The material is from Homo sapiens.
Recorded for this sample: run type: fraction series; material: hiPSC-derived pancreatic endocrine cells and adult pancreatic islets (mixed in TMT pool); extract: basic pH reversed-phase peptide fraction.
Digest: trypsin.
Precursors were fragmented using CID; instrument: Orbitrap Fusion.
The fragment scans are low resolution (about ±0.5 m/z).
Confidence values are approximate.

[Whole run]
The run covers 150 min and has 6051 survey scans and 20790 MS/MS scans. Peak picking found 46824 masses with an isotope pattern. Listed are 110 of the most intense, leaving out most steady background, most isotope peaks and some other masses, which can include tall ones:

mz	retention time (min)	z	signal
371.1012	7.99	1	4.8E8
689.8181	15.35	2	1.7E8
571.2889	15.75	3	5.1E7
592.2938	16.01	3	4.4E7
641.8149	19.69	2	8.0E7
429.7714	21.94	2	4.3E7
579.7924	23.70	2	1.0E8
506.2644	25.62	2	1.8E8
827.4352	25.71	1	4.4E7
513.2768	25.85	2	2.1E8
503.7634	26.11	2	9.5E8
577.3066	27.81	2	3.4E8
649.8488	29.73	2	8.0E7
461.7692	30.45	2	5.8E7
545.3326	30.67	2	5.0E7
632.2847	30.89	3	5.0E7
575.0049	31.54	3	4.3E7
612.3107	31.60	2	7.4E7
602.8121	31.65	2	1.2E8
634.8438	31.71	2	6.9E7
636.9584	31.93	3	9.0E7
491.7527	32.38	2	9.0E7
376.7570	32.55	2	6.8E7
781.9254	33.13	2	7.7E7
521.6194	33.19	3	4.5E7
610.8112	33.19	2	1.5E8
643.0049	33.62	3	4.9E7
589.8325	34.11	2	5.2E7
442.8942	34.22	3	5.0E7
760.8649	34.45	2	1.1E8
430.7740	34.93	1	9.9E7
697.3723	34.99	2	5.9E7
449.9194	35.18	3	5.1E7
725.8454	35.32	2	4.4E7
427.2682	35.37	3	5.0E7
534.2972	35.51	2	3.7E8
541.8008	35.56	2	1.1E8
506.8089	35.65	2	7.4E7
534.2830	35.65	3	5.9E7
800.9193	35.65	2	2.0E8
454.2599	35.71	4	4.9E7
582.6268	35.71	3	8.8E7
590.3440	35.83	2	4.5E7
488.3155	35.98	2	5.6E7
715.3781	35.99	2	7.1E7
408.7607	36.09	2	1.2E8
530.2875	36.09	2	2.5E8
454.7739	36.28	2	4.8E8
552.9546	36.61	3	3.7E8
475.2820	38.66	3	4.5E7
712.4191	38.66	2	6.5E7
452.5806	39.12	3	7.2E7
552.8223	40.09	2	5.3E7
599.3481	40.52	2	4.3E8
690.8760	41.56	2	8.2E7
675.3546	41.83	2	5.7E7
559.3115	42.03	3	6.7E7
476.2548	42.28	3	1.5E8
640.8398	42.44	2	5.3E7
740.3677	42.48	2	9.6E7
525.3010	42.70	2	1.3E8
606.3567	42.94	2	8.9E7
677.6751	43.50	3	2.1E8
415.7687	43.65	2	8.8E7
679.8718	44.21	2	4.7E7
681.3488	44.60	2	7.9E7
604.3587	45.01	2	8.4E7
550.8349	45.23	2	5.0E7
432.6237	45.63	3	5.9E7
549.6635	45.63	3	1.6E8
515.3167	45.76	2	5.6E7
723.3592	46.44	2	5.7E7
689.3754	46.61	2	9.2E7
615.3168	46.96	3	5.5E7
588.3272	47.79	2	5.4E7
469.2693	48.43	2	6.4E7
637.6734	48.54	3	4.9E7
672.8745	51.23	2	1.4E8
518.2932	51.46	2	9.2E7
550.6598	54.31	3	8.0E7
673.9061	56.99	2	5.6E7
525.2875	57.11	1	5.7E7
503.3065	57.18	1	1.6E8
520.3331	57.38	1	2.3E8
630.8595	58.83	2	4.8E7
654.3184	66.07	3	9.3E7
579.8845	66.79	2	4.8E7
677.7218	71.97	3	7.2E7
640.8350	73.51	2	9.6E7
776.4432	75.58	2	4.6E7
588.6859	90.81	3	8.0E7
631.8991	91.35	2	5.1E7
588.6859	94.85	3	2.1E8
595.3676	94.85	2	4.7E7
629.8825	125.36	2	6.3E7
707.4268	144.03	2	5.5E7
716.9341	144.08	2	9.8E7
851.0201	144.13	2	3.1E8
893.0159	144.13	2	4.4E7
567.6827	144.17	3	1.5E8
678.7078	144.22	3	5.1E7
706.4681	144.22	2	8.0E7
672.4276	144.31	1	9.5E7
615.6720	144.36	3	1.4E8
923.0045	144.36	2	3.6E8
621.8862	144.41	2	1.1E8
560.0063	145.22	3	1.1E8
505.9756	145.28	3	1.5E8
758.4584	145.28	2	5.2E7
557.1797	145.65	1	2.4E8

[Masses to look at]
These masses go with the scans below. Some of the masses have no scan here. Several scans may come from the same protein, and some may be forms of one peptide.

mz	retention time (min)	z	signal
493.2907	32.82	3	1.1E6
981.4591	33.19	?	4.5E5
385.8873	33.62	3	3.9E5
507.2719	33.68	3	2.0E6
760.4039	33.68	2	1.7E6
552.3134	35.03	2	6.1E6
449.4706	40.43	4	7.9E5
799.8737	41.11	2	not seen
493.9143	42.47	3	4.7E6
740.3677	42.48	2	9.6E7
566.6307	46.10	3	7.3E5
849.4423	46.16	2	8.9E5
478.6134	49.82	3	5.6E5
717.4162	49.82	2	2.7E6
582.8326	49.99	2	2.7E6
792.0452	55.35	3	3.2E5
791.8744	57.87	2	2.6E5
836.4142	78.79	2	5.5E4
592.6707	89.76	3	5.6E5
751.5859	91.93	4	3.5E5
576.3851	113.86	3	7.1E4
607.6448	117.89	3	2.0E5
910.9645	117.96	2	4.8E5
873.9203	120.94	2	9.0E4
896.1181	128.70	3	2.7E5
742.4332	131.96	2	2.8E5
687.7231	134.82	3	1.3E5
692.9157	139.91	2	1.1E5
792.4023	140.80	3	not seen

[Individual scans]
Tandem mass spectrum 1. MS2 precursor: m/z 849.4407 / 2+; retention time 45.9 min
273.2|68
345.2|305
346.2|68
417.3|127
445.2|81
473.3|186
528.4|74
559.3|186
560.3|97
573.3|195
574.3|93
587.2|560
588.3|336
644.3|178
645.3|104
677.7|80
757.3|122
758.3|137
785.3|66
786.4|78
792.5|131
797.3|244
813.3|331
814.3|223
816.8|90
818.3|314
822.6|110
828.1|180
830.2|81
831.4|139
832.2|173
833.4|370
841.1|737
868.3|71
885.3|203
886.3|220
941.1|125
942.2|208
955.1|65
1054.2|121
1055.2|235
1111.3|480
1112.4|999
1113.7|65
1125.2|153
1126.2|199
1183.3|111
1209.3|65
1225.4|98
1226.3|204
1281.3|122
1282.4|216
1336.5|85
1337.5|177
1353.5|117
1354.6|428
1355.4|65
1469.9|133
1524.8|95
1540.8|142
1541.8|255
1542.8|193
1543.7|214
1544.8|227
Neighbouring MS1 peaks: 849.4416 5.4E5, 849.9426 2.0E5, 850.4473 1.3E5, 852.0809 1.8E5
Annotated peaks: {"y4": 417.3, "y6": 573.3, "y7": 644.3, "y8": 757.3, "y9": 885.3, "y11": 1111.3, "y12": 1225.4, "y13": 1353.5, "y13^2": 677.7, "b1": 345.2, "b2": 473.3, "b3": 587.2, "b5": 813.3, "y9-17": 868.3, "a2": 445.2, "a3": 559.3, "a5": 785.3, "y6+i": 574.3, "b5+i": 814.3}
Possible peptides:
1) (+229.16)-DQNPEQLAGVGQGR	secure, 99%

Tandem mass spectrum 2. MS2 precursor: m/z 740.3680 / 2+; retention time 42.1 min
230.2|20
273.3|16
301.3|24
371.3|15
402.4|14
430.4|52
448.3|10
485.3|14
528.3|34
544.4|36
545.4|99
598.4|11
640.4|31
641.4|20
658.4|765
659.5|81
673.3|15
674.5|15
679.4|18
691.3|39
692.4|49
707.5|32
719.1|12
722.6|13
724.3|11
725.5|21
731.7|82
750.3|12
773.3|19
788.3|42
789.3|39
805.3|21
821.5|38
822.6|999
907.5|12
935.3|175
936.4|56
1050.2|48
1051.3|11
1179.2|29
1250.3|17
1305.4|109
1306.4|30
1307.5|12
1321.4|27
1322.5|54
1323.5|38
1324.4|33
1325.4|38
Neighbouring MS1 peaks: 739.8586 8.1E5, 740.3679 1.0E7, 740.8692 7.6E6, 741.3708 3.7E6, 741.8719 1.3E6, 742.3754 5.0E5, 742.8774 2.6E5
Annotated peaks: {"y4": 448.3, "y5": 545.4, "y6": 658.4, "b1": 301.3, "b2": 430.4, "b3": 544.4, "b4": 707.5, "b5": 822.6, "b6": 935.3, "b10": 1305.4, "y5-17": 528.3, "y6-18": 640.4, "b5-17": 805.3, "prec-18^2": 731.7, "y6+i": 659.5, "b10+i": 1306.4}
Possible peptides:
1) (+229.16)-AENYDIPSADR	secure, 99%

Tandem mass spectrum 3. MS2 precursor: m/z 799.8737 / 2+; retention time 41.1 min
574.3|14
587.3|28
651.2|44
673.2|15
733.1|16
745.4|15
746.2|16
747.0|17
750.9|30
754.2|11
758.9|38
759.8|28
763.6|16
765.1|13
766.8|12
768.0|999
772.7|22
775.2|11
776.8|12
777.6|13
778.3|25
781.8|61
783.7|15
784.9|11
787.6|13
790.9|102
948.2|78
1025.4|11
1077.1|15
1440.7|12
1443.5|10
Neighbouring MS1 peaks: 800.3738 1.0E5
Annotated peaks: {"y5": 651.2, "b6": 948.2, "prec-18^2": 790.9}
Possible peptides:
1) (+229.16)-NTEVC(+57.02)DELM(+15.99)SR	probable, 90%

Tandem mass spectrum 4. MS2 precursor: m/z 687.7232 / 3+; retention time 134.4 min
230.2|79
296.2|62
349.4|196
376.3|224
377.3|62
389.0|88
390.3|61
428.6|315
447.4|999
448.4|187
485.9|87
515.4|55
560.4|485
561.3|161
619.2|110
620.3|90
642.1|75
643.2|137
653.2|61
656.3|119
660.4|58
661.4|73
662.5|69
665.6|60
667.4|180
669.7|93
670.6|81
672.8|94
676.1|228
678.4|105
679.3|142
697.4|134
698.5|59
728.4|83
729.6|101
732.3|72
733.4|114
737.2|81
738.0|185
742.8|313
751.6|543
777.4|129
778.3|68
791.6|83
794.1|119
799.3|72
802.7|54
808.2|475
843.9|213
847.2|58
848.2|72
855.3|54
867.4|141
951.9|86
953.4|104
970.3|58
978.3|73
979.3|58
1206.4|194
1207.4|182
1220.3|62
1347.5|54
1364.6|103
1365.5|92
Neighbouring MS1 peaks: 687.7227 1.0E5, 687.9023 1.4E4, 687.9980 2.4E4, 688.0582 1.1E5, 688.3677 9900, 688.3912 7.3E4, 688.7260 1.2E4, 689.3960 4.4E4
Annotated peaks: {"y1": 376.3, "y2": 447.4, "y3": 560.4, "y4": 697.4, "y4^2": 349.4, "y6": 855.3, "y6^2": 428.6, "y7": 970.3, "y7^2": 485.9, "y10^2": 643.2, "y13^2": 867.4, "b2": 515.4, "b3": 678.4, "b4": 777.4, "b6": 978.3, "b8": 1206.4, "b10": 1364.6, "b11^2": 751.6, "b12^2": 808.2, "b13^2": 843.9, "y4-18": 679.3, "b3-18": 660.4, "b11-18^2 or b11-17^2": 742.8, "y1+i": 377.3, "y2+i": 448.4, "y3+i": 561.3, "y4+i": 698.5, "b4+i": 778.3, "b6+i": 979.3, "b8+i": 1207.4, "b10+i": 1365.5}
Possible peptides:
1) (+229.16)-VWYVSNIDGTHIAK(+229.16)	secure, 99%

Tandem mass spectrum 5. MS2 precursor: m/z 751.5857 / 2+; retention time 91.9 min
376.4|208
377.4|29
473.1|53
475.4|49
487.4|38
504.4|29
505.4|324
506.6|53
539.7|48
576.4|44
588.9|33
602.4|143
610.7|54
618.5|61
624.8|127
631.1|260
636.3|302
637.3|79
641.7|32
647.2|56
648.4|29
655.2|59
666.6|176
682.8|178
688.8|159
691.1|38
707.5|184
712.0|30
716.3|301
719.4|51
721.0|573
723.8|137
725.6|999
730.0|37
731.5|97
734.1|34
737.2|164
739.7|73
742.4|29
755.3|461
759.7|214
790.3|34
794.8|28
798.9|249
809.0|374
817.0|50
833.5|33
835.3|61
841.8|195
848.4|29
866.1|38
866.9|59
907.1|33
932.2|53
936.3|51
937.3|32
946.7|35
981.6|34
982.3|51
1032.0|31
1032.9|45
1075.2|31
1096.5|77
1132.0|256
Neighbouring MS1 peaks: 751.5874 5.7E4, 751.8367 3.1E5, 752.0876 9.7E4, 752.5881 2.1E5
Annotated peaks: none
Possible peptides: none found

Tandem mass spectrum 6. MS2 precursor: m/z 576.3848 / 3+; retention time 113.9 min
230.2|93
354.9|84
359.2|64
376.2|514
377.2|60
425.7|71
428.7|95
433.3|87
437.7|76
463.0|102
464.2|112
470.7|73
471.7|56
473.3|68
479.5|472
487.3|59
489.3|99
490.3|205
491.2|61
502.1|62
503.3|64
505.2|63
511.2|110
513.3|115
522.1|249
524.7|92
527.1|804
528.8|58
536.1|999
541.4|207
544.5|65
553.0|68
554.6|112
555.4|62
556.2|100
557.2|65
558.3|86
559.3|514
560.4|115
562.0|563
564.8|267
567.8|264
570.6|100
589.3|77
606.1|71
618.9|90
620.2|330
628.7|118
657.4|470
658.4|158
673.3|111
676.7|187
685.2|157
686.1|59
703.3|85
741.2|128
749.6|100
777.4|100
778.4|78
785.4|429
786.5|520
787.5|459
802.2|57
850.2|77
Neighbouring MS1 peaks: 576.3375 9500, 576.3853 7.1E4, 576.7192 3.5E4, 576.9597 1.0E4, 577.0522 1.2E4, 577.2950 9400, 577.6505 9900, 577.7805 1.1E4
Annotated peaks: {"y1": 376.2, "y2": 489.3, "y4": 657.4, "y6^2": 564.8, "y7^2": 628.7, "y8^2": 685.2, "b4^2": 479.5, "b5^2": 536.1, "b7^2": 620.2, "b8^2": 676.7, "prec-18^3": 570.6, "y1+i": 377.2, "y4+i": 658.4}
Possible peptides:
1) (+229.16)-ELQK(+229.16)LPALK(+229.16)	secure, 99%

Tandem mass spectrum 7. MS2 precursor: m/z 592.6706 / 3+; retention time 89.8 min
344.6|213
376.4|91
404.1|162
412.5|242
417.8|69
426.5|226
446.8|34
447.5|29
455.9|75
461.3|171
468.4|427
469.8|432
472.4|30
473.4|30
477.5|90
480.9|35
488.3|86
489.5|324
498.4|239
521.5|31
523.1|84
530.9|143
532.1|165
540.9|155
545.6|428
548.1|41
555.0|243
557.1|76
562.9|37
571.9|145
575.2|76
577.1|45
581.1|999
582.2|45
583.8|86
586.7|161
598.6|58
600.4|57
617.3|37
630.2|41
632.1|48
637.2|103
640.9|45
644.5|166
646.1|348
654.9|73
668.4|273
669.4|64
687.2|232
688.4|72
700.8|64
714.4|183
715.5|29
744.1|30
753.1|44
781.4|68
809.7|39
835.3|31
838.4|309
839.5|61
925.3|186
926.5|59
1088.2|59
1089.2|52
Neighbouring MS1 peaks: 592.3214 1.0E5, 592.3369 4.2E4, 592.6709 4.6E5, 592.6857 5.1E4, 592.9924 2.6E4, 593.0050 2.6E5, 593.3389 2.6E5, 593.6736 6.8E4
Annotated peaks: {"y4": 468.4, "y5": 581.1, "y6": 668.4, "y7": 781.4, "y8": 838.4, "y9": 925.3, "y10^2": 532.1, "b2": 472.4, "b3": 600.4, "b4": 714.4, "b5^2": 426.5, "b6^2": 469.8, "b7^2": 498.4, "b8^2": 555.0, "b10^2": 654.9, "b12^2": 753.1, "prec-18^3": 586.7, "y6+i": 669.4, "b4+i": 715.5, "y8+i": 839.5, "y9+i": 926.5}
Possible peptides:
1) (+229.16)-ELQNHSGLSIPVPR	secure, 99%

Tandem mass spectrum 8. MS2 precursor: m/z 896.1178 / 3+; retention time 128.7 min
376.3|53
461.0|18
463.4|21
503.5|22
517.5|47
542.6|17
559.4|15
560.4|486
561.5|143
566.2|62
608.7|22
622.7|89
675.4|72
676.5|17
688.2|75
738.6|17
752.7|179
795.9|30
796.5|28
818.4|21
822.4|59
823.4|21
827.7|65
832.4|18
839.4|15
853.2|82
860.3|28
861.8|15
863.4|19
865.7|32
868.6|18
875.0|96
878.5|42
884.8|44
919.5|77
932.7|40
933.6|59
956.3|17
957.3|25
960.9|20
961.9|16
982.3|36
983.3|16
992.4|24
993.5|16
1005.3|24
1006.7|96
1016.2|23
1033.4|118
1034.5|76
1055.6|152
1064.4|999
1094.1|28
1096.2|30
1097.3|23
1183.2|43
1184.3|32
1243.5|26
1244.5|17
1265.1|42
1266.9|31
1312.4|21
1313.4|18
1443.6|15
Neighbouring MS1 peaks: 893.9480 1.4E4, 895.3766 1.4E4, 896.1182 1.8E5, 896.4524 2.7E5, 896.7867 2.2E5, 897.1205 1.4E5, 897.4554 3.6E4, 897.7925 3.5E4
Annotated peaks: {"y1": 376.3, "y2": 463.4, "y3": 560.4, "y4": 675.4, "y5": 822.4, "y6": 982.3, "y9": 1312.4, "y10": 1443.6, "y12^2": 827.7, "b7": 1033.4, "b9": 1243.5, "b9^2": 622.7, "b11^2": 752.7, "b12^2": 795.9, "b13^2": 853.2, "b15^2": 1006.7, "b16^2": 1064.4, "y13-18^2": 875.0, "y3+i": 561.5, "y4+i": 676.5, "y5+i": 823.4, "y6+i": 983.3, "b7+i": 1034.5, "b9+i": 1244.5, "y9+i": 1313.4}
Possible peptides:
1) (+229.16)-YREANGLPIMESNC(+57.02)FDPSK(+229.16)	secure, 99%

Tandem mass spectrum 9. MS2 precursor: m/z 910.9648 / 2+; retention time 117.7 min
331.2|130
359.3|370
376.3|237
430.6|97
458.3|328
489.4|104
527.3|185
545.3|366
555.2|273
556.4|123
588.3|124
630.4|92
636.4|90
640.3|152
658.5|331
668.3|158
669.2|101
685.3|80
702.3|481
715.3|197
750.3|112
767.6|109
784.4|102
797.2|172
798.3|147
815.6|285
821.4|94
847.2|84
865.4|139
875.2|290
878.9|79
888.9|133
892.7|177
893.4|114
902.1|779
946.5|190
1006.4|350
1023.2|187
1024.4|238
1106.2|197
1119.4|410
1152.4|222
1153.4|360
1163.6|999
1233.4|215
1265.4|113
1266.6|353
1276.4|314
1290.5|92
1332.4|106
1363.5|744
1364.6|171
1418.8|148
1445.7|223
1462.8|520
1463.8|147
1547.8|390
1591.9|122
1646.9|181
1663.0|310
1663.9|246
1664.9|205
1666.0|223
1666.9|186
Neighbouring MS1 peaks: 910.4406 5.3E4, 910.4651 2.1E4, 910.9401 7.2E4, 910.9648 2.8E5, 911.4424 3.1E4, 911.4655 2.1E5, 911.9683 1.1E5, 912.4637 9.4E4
Annotated peaks: {"y5": 588.3, "y6": 702.3, "y7": 815.6, "y8": 946.5, "y10": 1163.6, "y11": 1276.4, "y12": 1363.5, "y13": 1462.8, "b1": 359.3, "b2": 458.3, "b3": 545.3, "b4": 658.5, "b5": 715.3, "b7": 1006.4, "b8": 1119.4, "b10": 1290.5, "b11": 1418.8, "b12": 1547.8, "b13": 1646.9, "y6-17": 685.3, "y13-17": 1445.7, "b3-18": 527.3, "b4-18": 640.3, "a1": 331.2, "a4": 630.4, "prec-18^2": 902.1, "y12+i": 1364.6, "y13+i": 1463.8}
Possible peptides:
1) (+229.16)-EVSLGC(+57.02)MLNGQEVR	secure, 99%

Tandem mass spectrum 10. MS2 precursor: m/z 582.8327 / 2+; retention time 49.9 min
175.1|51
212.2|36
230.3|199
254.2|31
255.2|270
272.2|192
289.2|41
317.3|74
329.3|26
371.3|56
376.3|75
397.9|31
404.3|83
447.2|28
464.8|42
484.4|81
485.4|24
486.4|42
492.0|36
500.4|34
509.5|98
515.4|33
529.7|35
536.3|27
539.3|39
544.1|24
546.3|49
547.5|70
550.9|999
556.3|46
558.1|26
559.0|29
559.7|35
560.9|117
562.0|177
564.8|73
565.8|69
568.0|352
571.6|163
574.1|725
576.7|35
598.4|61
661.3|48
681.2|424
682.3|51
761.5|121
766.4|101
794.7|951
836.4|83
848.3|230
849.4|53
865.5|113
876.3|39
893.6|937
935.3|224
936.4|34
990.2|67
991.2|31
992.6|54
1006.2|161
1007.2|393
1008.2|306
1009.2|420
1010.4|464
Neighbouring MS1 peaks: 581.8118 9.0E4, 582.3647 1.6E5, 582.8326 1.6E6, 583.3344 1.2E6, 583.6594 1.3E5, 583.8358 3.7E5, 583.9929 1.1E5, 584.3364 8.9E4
Annotated peaks: {"y1": 175.1, "y2": 272.2, "y3": 371.3, "y4": 484.4, "y5": 598.4, "y6": 761.5, "y7": 848.3, "b1": 317.3, "b2": 404.3, "b4": 681.2, "b6": 893.6, "y2-18": 254.2, "y2-17": 255.2, "a1": 289.2, "a2": 376.3, "a3": 539.3, "a6": 865.5, "prec-18^2": 574.1, "y4+i": 485.4, "b4+i": 682.3, "y7+i": 849.4}
Possible peptides:
1) (+229.16)-SSYNLVPR	secure, 99%

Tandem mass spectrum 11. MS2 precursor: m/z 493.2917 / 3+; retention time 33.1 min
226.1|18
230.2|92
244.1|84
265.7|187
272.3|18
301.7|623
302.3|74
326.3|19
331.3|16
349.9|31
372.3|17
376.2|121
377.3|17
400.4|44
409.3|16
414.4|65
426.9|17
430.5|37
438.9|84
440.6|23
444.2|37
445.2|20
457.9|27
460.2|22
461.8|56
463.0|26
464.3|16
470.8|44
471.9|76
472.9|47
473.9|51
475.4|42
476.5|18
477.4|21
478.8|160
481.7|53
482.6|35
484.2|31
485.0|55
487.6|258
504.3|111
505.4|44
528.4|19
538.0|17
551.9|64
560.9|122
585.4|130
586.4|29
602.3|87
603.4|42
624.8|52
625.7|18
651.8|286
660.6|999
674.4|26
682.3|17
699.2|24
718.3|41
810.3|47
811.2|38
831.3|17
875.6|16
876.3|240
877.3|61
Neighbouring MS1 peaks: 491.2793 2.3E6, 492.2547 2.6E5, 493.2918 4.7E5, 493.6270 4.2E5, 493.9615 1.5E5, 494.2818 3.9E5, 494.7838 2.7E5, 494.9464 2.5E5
Annotated peaks: {"y1": 376.2, "y2": 504.3, "y5": 876.3, "y5^2": 438.9, "b2^2": 244.1, "b3": 602.3, "b3^2": 301.7, "b4": 699.2, "b5^2": 414.4, "b7^2": 551.9, "b3-17": 585.4, "b6-18^2": 478.8, "y1+i": 377.3, "y2+i": 505.4, "b3-17+i": 586.4, "b3+i": 603.4, "y5+i": 877.3}
Possible peptides:
1) (+229.16)-TRDPQFQK(+229.16)	probable, 95%

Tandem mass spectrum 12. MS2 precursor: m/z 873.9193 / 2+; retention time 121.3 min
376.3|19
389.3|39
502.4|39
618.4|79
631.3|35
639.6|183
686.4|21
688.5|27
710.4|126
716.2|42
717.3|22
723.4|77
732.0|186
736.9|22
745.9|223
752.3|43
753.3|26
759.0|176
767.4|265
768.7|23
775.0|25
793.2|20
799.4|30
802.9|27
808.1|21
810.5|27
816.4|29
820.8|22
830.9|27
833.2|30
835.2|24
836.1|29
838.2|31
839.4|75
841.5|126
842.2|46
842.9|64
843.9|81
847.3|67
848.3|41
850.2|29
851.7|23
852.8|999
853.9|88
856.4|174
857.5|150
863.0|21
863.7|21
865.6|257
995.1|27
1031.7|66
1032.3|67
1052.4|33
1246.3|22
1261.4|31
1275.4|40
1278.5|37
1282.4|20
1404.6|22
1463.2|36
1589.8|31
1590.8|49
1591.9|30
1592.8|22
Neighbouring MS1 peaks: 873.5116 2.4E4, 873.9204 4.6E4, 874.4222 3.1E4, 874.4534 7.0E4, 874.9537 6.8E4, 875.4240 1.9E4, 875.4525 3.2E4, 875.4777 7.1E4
Annotated peaks: {"b4": 716.2, "b5": 847.3, "b4+i": 717.3, "b5+i": 848.3}
Possible peptides:
1) (+229.16)-NENEMFSTVFSGR	favoured, 65%
2) anything else	outside chance, 35%

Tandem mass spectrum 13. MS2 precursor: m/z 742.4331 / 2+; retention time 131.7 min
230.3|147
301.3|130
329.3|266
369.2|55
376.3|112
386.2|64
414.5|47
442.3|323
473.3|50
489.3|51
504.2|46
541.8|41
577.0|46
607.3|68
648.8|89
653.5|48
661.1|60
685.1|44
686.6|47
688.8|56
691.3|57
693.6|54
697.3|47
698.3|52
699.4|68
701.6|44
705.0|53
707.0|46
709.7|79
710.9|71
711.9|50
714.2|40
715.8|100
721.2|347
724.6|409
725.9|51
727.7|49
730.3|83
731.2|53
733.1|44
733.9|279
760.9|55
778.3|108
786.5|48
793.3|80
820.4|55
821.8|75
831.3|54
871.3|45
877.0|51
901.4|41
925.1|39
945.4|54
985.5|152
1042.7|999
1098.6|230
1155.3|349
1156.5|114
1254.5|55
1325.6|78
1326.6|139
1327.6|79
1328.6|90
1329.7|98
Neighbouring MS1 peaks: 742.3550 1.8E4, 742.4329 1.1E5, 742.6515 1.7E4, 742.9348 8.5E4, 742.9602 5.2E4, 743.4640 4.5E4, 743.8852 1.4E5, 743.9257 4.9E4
Annotated peaks: {"y3": 386.2, "y8": 945.4, "y8^2": 473.3, "y9": 1042.7, "y10": 1155.3, "b1": 329.3, "b2": 442.3, "b4": 653.5, "b5": 724.6, "b7": 985.5, "b8": 1098.6, "y3-17": 369.2, "a1": 301.3, "a2": 414.5, "y10+i": 1156.5}
Possible peptides:
1) (+229.16)-VLPNAFNIPNR	secure, 99%

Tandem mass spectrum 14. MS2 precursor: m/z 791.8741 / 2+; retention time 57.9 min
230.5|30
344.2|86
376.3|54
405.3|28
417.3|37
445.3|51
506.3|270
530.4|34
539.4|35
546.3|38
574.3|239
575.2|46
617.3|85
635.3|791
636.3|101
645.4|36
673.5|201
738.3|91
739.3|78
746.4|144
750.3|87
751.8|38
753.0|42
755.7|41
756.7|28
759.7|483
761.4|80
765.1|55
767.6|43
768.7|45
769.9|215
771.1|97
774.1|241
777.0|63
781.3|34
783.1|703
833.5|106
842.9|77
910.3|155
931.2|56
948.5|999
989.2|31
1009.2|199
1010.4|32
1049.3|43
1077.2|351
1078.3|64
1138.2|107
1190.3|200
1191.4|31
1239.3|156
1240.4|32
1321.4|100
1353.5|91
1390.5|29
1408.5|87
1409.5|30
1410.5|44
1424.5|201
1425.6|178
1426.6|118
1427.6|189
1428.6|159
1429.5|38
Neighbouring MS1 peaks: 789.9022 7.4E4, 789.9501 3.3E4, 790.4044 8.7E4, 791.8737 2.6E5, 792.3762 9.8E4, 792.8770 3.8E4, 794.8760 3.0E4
Annotated peaks: {"y4": 506.3, "y5": 635.3, "y6": 750.3, "y7": 910.3, "y8": 1009.2, "y9": 1138.2, "y10": 1239.3, "b1": 344.2, "b2": 445.3, "b3": 574.3, "b4": 673.5, "b5": 833.5, "b6": 948.5, "b7": 1077.2, "b8": 1190.3, "b9": 1321.4, "b10": 1408.5, "y5-18": 617.3, "b6-17": 931.2, "b10-18": 1390.5, "a2": 417.3, "a3": 546.3, "a4": 645.4, "a7": 1049.3, "prec-18^2": 783.1, "b3+i": 575.2, "y5+i": 636.3, "y8+i": 1010.4, "b7+i": 1078.3, "b8+i": 1191.4, "y10+i": 1240.4, "b10+i": 1409.5}
Possible peptides:
1) (+229.16)-NTEVC(+57.02)DELMSR	secure, 99%

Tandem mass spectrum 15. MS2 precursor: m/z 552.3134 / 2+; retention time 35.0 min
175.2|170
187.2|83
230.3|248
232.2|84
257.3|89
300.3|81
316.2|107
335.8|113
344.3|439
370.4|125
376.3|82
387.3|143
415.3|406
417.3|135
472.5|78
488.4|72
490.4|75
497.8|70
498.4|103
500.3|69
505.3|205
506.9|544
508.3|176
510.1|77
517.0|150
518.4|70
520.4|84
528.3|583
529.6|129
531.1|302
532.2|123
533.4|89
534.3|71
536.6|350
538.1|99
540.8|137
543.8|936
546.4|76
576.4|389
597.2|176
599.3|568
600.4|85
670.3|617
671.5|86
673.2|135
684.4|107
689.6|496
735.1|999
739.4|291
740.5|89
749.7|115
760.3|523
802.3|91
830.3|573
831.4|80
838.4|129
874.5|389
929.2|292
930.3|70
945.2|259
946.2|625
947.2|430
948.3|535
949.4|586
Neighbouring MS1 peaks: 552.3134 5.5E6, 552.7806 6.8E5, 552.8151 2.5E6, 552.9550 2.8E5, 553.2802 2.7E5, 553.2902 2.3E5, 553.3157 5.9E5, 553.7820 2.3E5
Annotated peaks: {"y1": 175.2, "y4": 505.3, "y5": 576.4, "y6": 689.6, "y7": 760.3, "b1": 344.3, "b2": 415.3, "b3": 528.3, "b4": 599.3, "b5": 670.3, "b6": 830.3, "y3-17": 417.3, "y4-17": 488.4, "a1": 316.2, "a2": 387.3, "a3": 500.3, "b4+i": 600.4, "b5+i": 671.5, "b6+i": 831.4}
Possible peptides:
1) (+229.16)-NALAAC(+57.02)VR	secure, 99%

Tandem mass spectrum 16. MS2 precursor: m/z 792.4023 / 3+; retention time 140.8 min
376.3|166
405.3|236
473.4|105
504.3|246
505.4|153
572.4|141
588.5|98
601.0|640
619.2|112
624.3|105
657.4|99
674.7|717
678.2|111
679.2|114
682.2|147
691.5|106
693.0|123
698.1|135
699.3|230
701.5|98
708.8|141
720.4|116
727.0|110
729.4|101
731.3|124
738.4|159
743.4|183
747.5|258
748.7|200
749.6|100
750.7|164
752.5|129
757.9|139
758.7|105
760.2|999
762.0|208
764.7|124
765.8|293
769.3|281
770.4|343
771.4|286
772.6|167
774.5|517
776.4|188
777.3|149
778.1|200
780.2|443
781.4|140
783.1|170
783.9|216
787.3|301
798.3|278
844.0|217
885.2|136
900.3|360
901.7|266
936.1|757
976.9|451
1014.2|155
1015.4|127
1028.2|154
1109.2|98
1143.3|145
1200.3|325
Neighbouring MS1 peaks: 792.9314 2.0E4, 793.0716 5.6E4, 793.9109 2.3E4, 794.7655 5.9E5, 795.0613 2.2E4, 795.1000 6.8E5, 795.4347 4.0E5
Annotated peaks: {"y3": 405.3, "y5": 619.2, "y7": 787.3, "y8": 900.3, "y10^2": 588.5, "b5": 699.3, "b6": 798.3, "b7": 885.2, "b8": 1014.2, "b9": 1143.3, "b10": 1200.3, "b10^2": 601.0, "b11^2": 674.7, "b12^2": 738.4, "y7-18": 769.3, "b17-18^2": 976.9, "b6-18 or y14-18^2": 780.2, "b8+i": 1015.4}
Possible peptides:
1) (+229.16)-GPGEEVSEEGFQIPATITER	secure, 99%

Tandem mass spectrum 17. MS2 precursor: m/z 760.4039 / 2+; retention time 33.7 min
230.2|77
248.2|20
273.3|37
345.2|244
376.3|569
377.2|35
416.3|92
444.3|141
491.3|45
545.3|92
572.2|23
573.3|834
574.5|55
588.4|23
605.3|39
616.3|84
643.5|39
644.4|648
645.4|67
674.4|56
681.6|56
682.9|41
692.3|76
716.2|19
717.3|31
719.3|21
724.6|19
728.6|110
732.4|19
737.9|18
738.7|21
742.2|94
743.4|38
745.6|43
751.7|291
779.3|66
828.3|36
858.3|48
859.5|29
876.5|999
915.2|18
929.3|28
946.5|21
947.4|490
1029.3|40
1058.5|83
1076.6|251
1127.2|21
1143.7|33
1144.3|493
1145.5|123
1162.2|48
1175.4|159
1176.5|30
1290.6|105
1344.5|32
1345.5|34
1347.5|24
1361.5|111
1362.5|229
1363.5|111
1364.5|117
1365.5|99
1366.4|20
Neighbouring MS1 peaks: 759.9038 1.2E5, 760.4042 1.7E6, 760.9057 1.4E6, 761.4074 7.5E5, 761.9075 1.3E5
Annotated peaks: {"y1": 376.3, "y2": 491.3, "y3": 605.3, "y4": 692.3, "y6": 876.5, "y7": 947.4, "y8": 1076.6, "b1": 345.2, "b2": 444.3, "b3": 573.3, "b4": 644.4, "b6": 828.3, "y4-18": 674.4, "y8-18": 1058.5, "a2": 416.3, "a3": 545.3, "a4": 616.3, "prec-18^2": 751.7, "y1+i": 377.2, "b3+i": 574.5, "b4+i": 645.4}
Possible peptides:
1) (+229.16)-DVEAPSSNDK(+229.16)	secure, 99%

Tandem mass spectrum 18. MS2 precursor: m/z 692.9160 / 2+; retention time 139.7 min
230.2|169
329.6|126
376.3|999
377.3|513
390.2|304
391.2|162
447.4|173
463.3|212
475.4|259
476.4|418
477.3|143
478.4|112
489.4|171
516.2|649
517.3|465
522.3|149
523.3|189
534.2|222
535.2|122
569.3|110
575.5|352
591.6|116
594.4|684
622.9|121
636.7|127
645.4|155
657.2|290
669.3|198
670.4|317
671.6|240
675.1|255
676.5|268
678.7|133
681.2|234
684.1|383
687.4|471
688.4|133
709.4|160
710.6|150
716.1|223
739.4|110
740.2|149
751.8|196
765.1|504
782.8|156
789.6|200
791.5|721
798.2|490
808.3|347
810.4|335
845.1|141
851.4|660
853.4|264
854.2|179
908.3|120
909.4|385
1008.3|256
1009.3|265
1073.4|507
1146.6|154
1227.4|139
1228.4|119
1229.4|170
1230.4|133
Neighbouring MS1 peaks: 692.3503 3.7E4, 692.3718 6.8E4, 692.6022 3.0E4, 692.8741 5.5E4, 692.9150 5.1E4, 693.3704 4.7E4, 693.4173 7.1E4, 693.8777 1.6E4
Annotated peaks: {"y1": 376.3, "y2": 447.4, "y3": 594.4, "y4": 709.4, "y5": 810.4, "y6": 909.4, "b2": 476.4, "b3": 575.5, "b4": 676.5, "b5": 791.5, "prec-18^2": 684.1, "b2+i": 477.3}
Possible peptides:
1) (+229.16)-FVVTDFAK(+229.16)	secure, 99%

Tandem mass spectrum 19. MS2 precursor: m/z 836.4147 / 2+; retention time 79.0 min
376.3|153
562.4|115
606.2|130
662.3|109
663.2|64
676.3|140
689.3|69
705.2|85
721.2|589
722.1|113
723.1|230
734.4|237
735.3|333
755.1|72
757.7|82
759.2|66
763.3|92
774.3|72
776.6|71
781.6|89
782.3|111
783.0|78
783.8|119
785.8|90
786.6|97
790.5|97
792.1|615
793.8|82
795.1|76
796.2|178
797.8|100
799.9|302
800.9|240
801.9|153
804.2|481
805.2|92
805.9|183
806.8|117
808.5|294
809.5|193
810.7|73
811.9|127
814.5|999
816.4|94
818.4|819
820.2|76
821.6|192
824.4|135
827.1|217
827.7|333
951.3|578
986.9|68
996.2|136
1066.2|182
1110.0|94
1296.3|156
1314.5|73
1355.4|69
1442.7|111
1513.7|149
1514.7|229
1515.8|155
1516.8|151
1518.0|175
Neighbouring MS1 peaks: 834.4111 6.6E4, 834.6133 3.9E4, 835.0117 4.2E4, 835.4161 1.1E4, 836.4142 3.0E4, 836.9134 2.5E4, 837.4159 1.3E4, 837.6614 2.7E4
Annotated peaks: {"y1": 376.3, "y2": 562.4, "y3": 676.3, "y4": 804.2, "y5": 951.3, "y6": 1066.2, "y8": 1355.4, "b3": 606.2, "b4": 721.2, "b6": 996.2, "b8": 1296.3, "prec-18^2": 827.7, "b4+i": 722.1, "y4+i": 805.2}
Possible peptides:
1) (+229.16)-SC(+57.02)EDFQNWK(+229.16)	secure, 99%

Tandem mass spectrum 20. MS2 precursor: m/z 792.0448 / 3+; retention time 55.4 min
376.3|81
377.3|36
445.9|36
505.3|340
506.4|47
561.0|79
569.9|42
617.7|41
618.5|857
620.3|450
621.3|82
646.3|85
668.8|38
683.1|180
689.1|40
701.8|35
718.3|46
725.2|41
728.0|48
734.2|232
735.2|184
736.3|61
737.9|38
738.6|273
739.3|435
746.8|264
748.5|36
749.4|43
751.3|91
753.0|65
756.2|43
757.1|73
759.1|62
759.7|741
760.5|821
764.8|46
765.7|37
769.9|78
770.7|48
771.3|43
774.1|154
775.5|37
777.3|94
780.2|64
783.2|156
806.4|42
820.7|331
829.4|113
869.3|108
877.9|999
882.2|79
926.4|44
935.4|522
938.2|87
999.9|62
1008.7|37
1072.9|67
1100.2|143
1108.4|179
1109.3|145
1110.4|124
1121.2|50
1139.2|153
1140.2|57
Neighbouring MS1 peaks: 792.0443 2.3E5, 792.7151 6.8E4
Annotated peaks: {"y1": 376.3, "y3": 620.3, "b4": 734.2, "b8^2": 618.5, "b10^2": 746.8, "b12^2": 877.9, "y4-17": 718.3, "y2 or b2": 505.3, "b9^2 or y9-18^2": 683.1, "y11^2 or b11^2": 820.7, "y13^2 or b13^2": 935.4, "y3+i": 621.3}
Possible peptides:
1) (+229.16)-FQNDRTEDEQFN(+0.98)DEK(+229.16)	probable, 90%

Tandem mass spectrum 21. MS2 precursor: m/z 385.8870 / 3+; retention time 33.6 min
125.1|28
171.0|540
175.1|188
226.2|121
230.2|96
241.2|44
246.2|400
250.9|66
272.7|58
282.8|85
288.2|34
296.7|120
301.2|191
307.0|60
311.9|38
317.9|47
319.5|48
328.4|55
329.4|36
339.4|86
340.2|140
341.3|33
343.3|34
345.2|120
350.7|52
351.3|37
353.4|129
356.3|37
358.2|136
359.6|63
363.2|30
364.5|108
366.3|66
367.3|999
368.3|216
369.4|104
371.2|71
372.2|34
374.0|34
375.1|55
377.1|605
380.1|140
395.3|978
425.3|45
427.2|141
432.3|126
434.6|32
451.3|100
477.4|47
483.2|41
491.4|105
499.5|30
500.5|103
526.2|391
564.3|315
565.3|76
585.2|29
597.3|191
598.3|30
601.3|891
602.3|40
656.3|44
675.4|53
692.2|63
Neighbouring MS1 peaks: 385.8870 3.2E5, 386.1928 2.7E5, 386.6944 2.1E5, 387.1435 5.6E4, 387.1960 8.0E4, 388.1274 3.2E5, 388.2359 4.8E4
Annotated peaks: {"y1": 175.1, "y3": 451.3, "y3^2": 226.2, "y4^2": 282.8, "y5": 692.2, "y6^2": 395.3, "b1": 367.3, "b3^2": 296.7, "b4^2": 353.4, "b5^2": 427.2, "b6^2": 491.4, "a1": 339.4, "y4 or a3": 564.3, "prec-18^3": 380.1, "b1+i": 368.3}
Possible peptides:
1) (+229.16)-HPQLFER	secure, 99%

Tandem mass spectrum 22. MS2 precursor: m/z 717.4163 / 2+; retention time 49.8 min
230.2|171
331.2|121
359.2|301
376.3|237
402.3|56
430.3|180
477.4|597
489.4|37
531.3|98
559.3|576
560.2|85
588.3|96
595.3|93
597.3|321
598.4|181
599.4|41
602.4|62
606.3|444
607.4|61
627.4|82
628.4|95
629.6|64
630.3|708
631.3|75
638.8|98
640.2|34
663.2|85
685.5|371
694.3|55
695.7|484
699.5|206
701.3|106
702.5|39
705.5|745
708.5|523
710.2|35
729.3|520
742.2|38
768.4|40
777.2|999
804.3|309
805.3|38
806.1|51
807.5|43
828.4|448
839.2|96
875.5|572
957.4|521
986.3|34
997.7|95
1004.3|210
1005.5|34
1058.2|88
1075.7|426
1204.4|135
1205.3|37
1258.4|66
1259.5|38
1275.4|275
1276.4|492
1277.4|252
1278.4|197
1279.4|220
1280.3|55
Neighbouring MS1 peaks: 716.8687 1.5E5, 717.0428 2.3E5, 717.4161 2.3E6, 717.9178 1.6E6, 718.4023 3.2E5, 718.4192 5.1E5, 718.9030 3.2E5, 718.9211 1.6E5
Annotated peaks: {"y1": 376.3, "y2": 477.4, "y3": 606.3, "y4": 705.5, "y5": 804.3, "y6": 875.5, "y8": 1075.7, "b1": 359.2, "b2": 430.3, "b3": 559.3, "b4": 630.3, "b5": 729.3, "b6": 828.4, "b7": 957.4, "y3-18": 588.3, "a1": 331.2, "a2": 402.3, "a3": 531.3, "a4": 602.4, "a5": 701.3, "prec-18^2": 708.5, "b3+i": 560.2, "y3+i": 607.4, "b4+i": 631.3, "y5+i": 805.3}
Possible peptides:
1) (+229.16)-EAEAVVETK(+229.16)	secure, 99%

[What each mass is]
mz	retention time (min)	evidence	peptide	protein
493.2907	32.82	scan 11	(+229.16)-TRDPQFQK(+229.16)	GPI
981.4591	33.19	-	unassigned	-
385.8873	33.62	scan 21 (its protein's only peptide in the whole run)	(+229.16)-HPQLFER	CHD9 (rests on one peptide)
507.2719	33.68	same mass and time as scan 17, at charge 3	(+229.16)-DVEAPSSNDK(+229.16)	NPC1
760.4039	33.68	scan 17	(+229.16)-DVEAPSSNDK(+229.16)	NPC1
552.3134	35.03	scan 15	(+229.16)-NALAAC(+57.02)VR	GNPAT
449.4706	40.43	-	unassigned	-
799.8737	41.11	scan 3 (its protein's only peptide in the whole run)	(+229.16)-NTEVC(+57.02)DELM(+15.99)SR	ALAS1 (rests on one peptide)
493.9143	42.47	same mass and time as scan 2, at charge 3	(+229.16)-AENYDIPSADR	UBA1
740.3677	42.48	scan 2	(+229.16)-AENYDIPSADR	UBA1
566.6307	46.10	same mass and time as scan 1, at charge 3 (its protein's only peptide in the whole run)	(+229.16)-DQNPEQLAGVGQGR	TIMELESS (rests on one peptide)
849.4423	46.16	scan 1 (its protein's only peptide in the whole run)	(+229.16)-DQNPEQLAGVGQGR	TIMELESS (rests on one peptide)
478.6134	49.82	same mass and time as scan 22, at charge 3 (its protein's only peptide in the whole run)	(+229.16)-EAEAVVETK(+229.16)	PAM (rests on one peptide)
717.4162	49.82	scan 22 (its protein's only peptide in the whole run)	(+229.16)-EAEAVVETK(+229.16)	PAM (rests on one peptide)
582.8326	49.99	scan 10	(+229.16)-SSYNLVPR	GNPAT
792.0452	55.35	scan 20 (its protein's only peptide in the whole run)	(+229.16)-FQNDRTEDEQFN(+0.98)DEK(+229.16)	CAB39 (rests on one peptide)
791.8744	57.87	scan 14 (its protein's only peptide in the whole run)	(+229.16)-NTEVC(+57.02)DELMSR	ALAS1 (rests on one peptide)
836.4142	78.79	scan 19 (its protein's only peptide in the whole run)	(+229.16)-SC(+57.02)EDFQNWK(+229.16)	RNF31 (rests on one peptide)
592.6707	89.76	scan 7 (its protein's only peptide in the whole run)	(+229.16)-ELQNHSGLSIPVPR	CHD8 (rests on one peptide)
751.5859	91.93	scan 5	unassigned	-
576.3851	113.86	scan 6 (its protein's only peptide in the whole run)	(+229.16)-ELQK(+229.16)LPALK(+229.16)	PPP2R5D (rests on one peptide)
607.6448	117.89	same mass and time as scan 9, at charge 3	(+229.16)-EVSLGC(+57.02)MLNGQEVR	SNTB2
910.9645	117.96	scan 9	(+229.16)-EVSLGC(+57.02)MLNGQEVR	SNTB2
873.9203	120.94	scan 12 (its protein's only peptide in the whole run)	(+229.16)-NENEMFSTVFSGR (uncertain)	ATP6V0A1, if the peptide is right (rests on one peptide)
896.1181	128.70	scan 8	(+229.16)-YREANGLPIMESNC(+57.02)FDPSK(+229.16)	NDUFB11
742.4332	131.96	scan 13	(+229.16)-VLPNAFNIPNR	DMXL2
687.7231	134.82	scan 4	(+229.16)-VWYVSNIDGTHIAK(+229.16)	GPI
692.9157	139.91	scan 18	(+229.16)-FVVTDFAK(+229.16)	UBA1
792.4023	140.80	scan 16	(+229.16)-GPGEEVSEEGFQIPATITER	DCLK1 (or a close relative)

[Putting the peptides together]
- Scans 2 and 18: 2 peptides of Ubiquitin-like modifier-activating enzyme 1 (UBA1, P22314). These scans cover residues 315-322 and 870-880 of its 1058 residues.
- Scans 4 and 11: 2 peptides of Glucose-6-phosphate isomerase (GPI, P06744). These scans cover residues 5-12 and 181-194 of its 558 residues.
- Scans 10 and 15: 2 peptides of Dihydroxyacetone phosphate acyltransferase (GNPAT, O15228). These scans cover residues 345-352 and 630-637 of its 680 residues.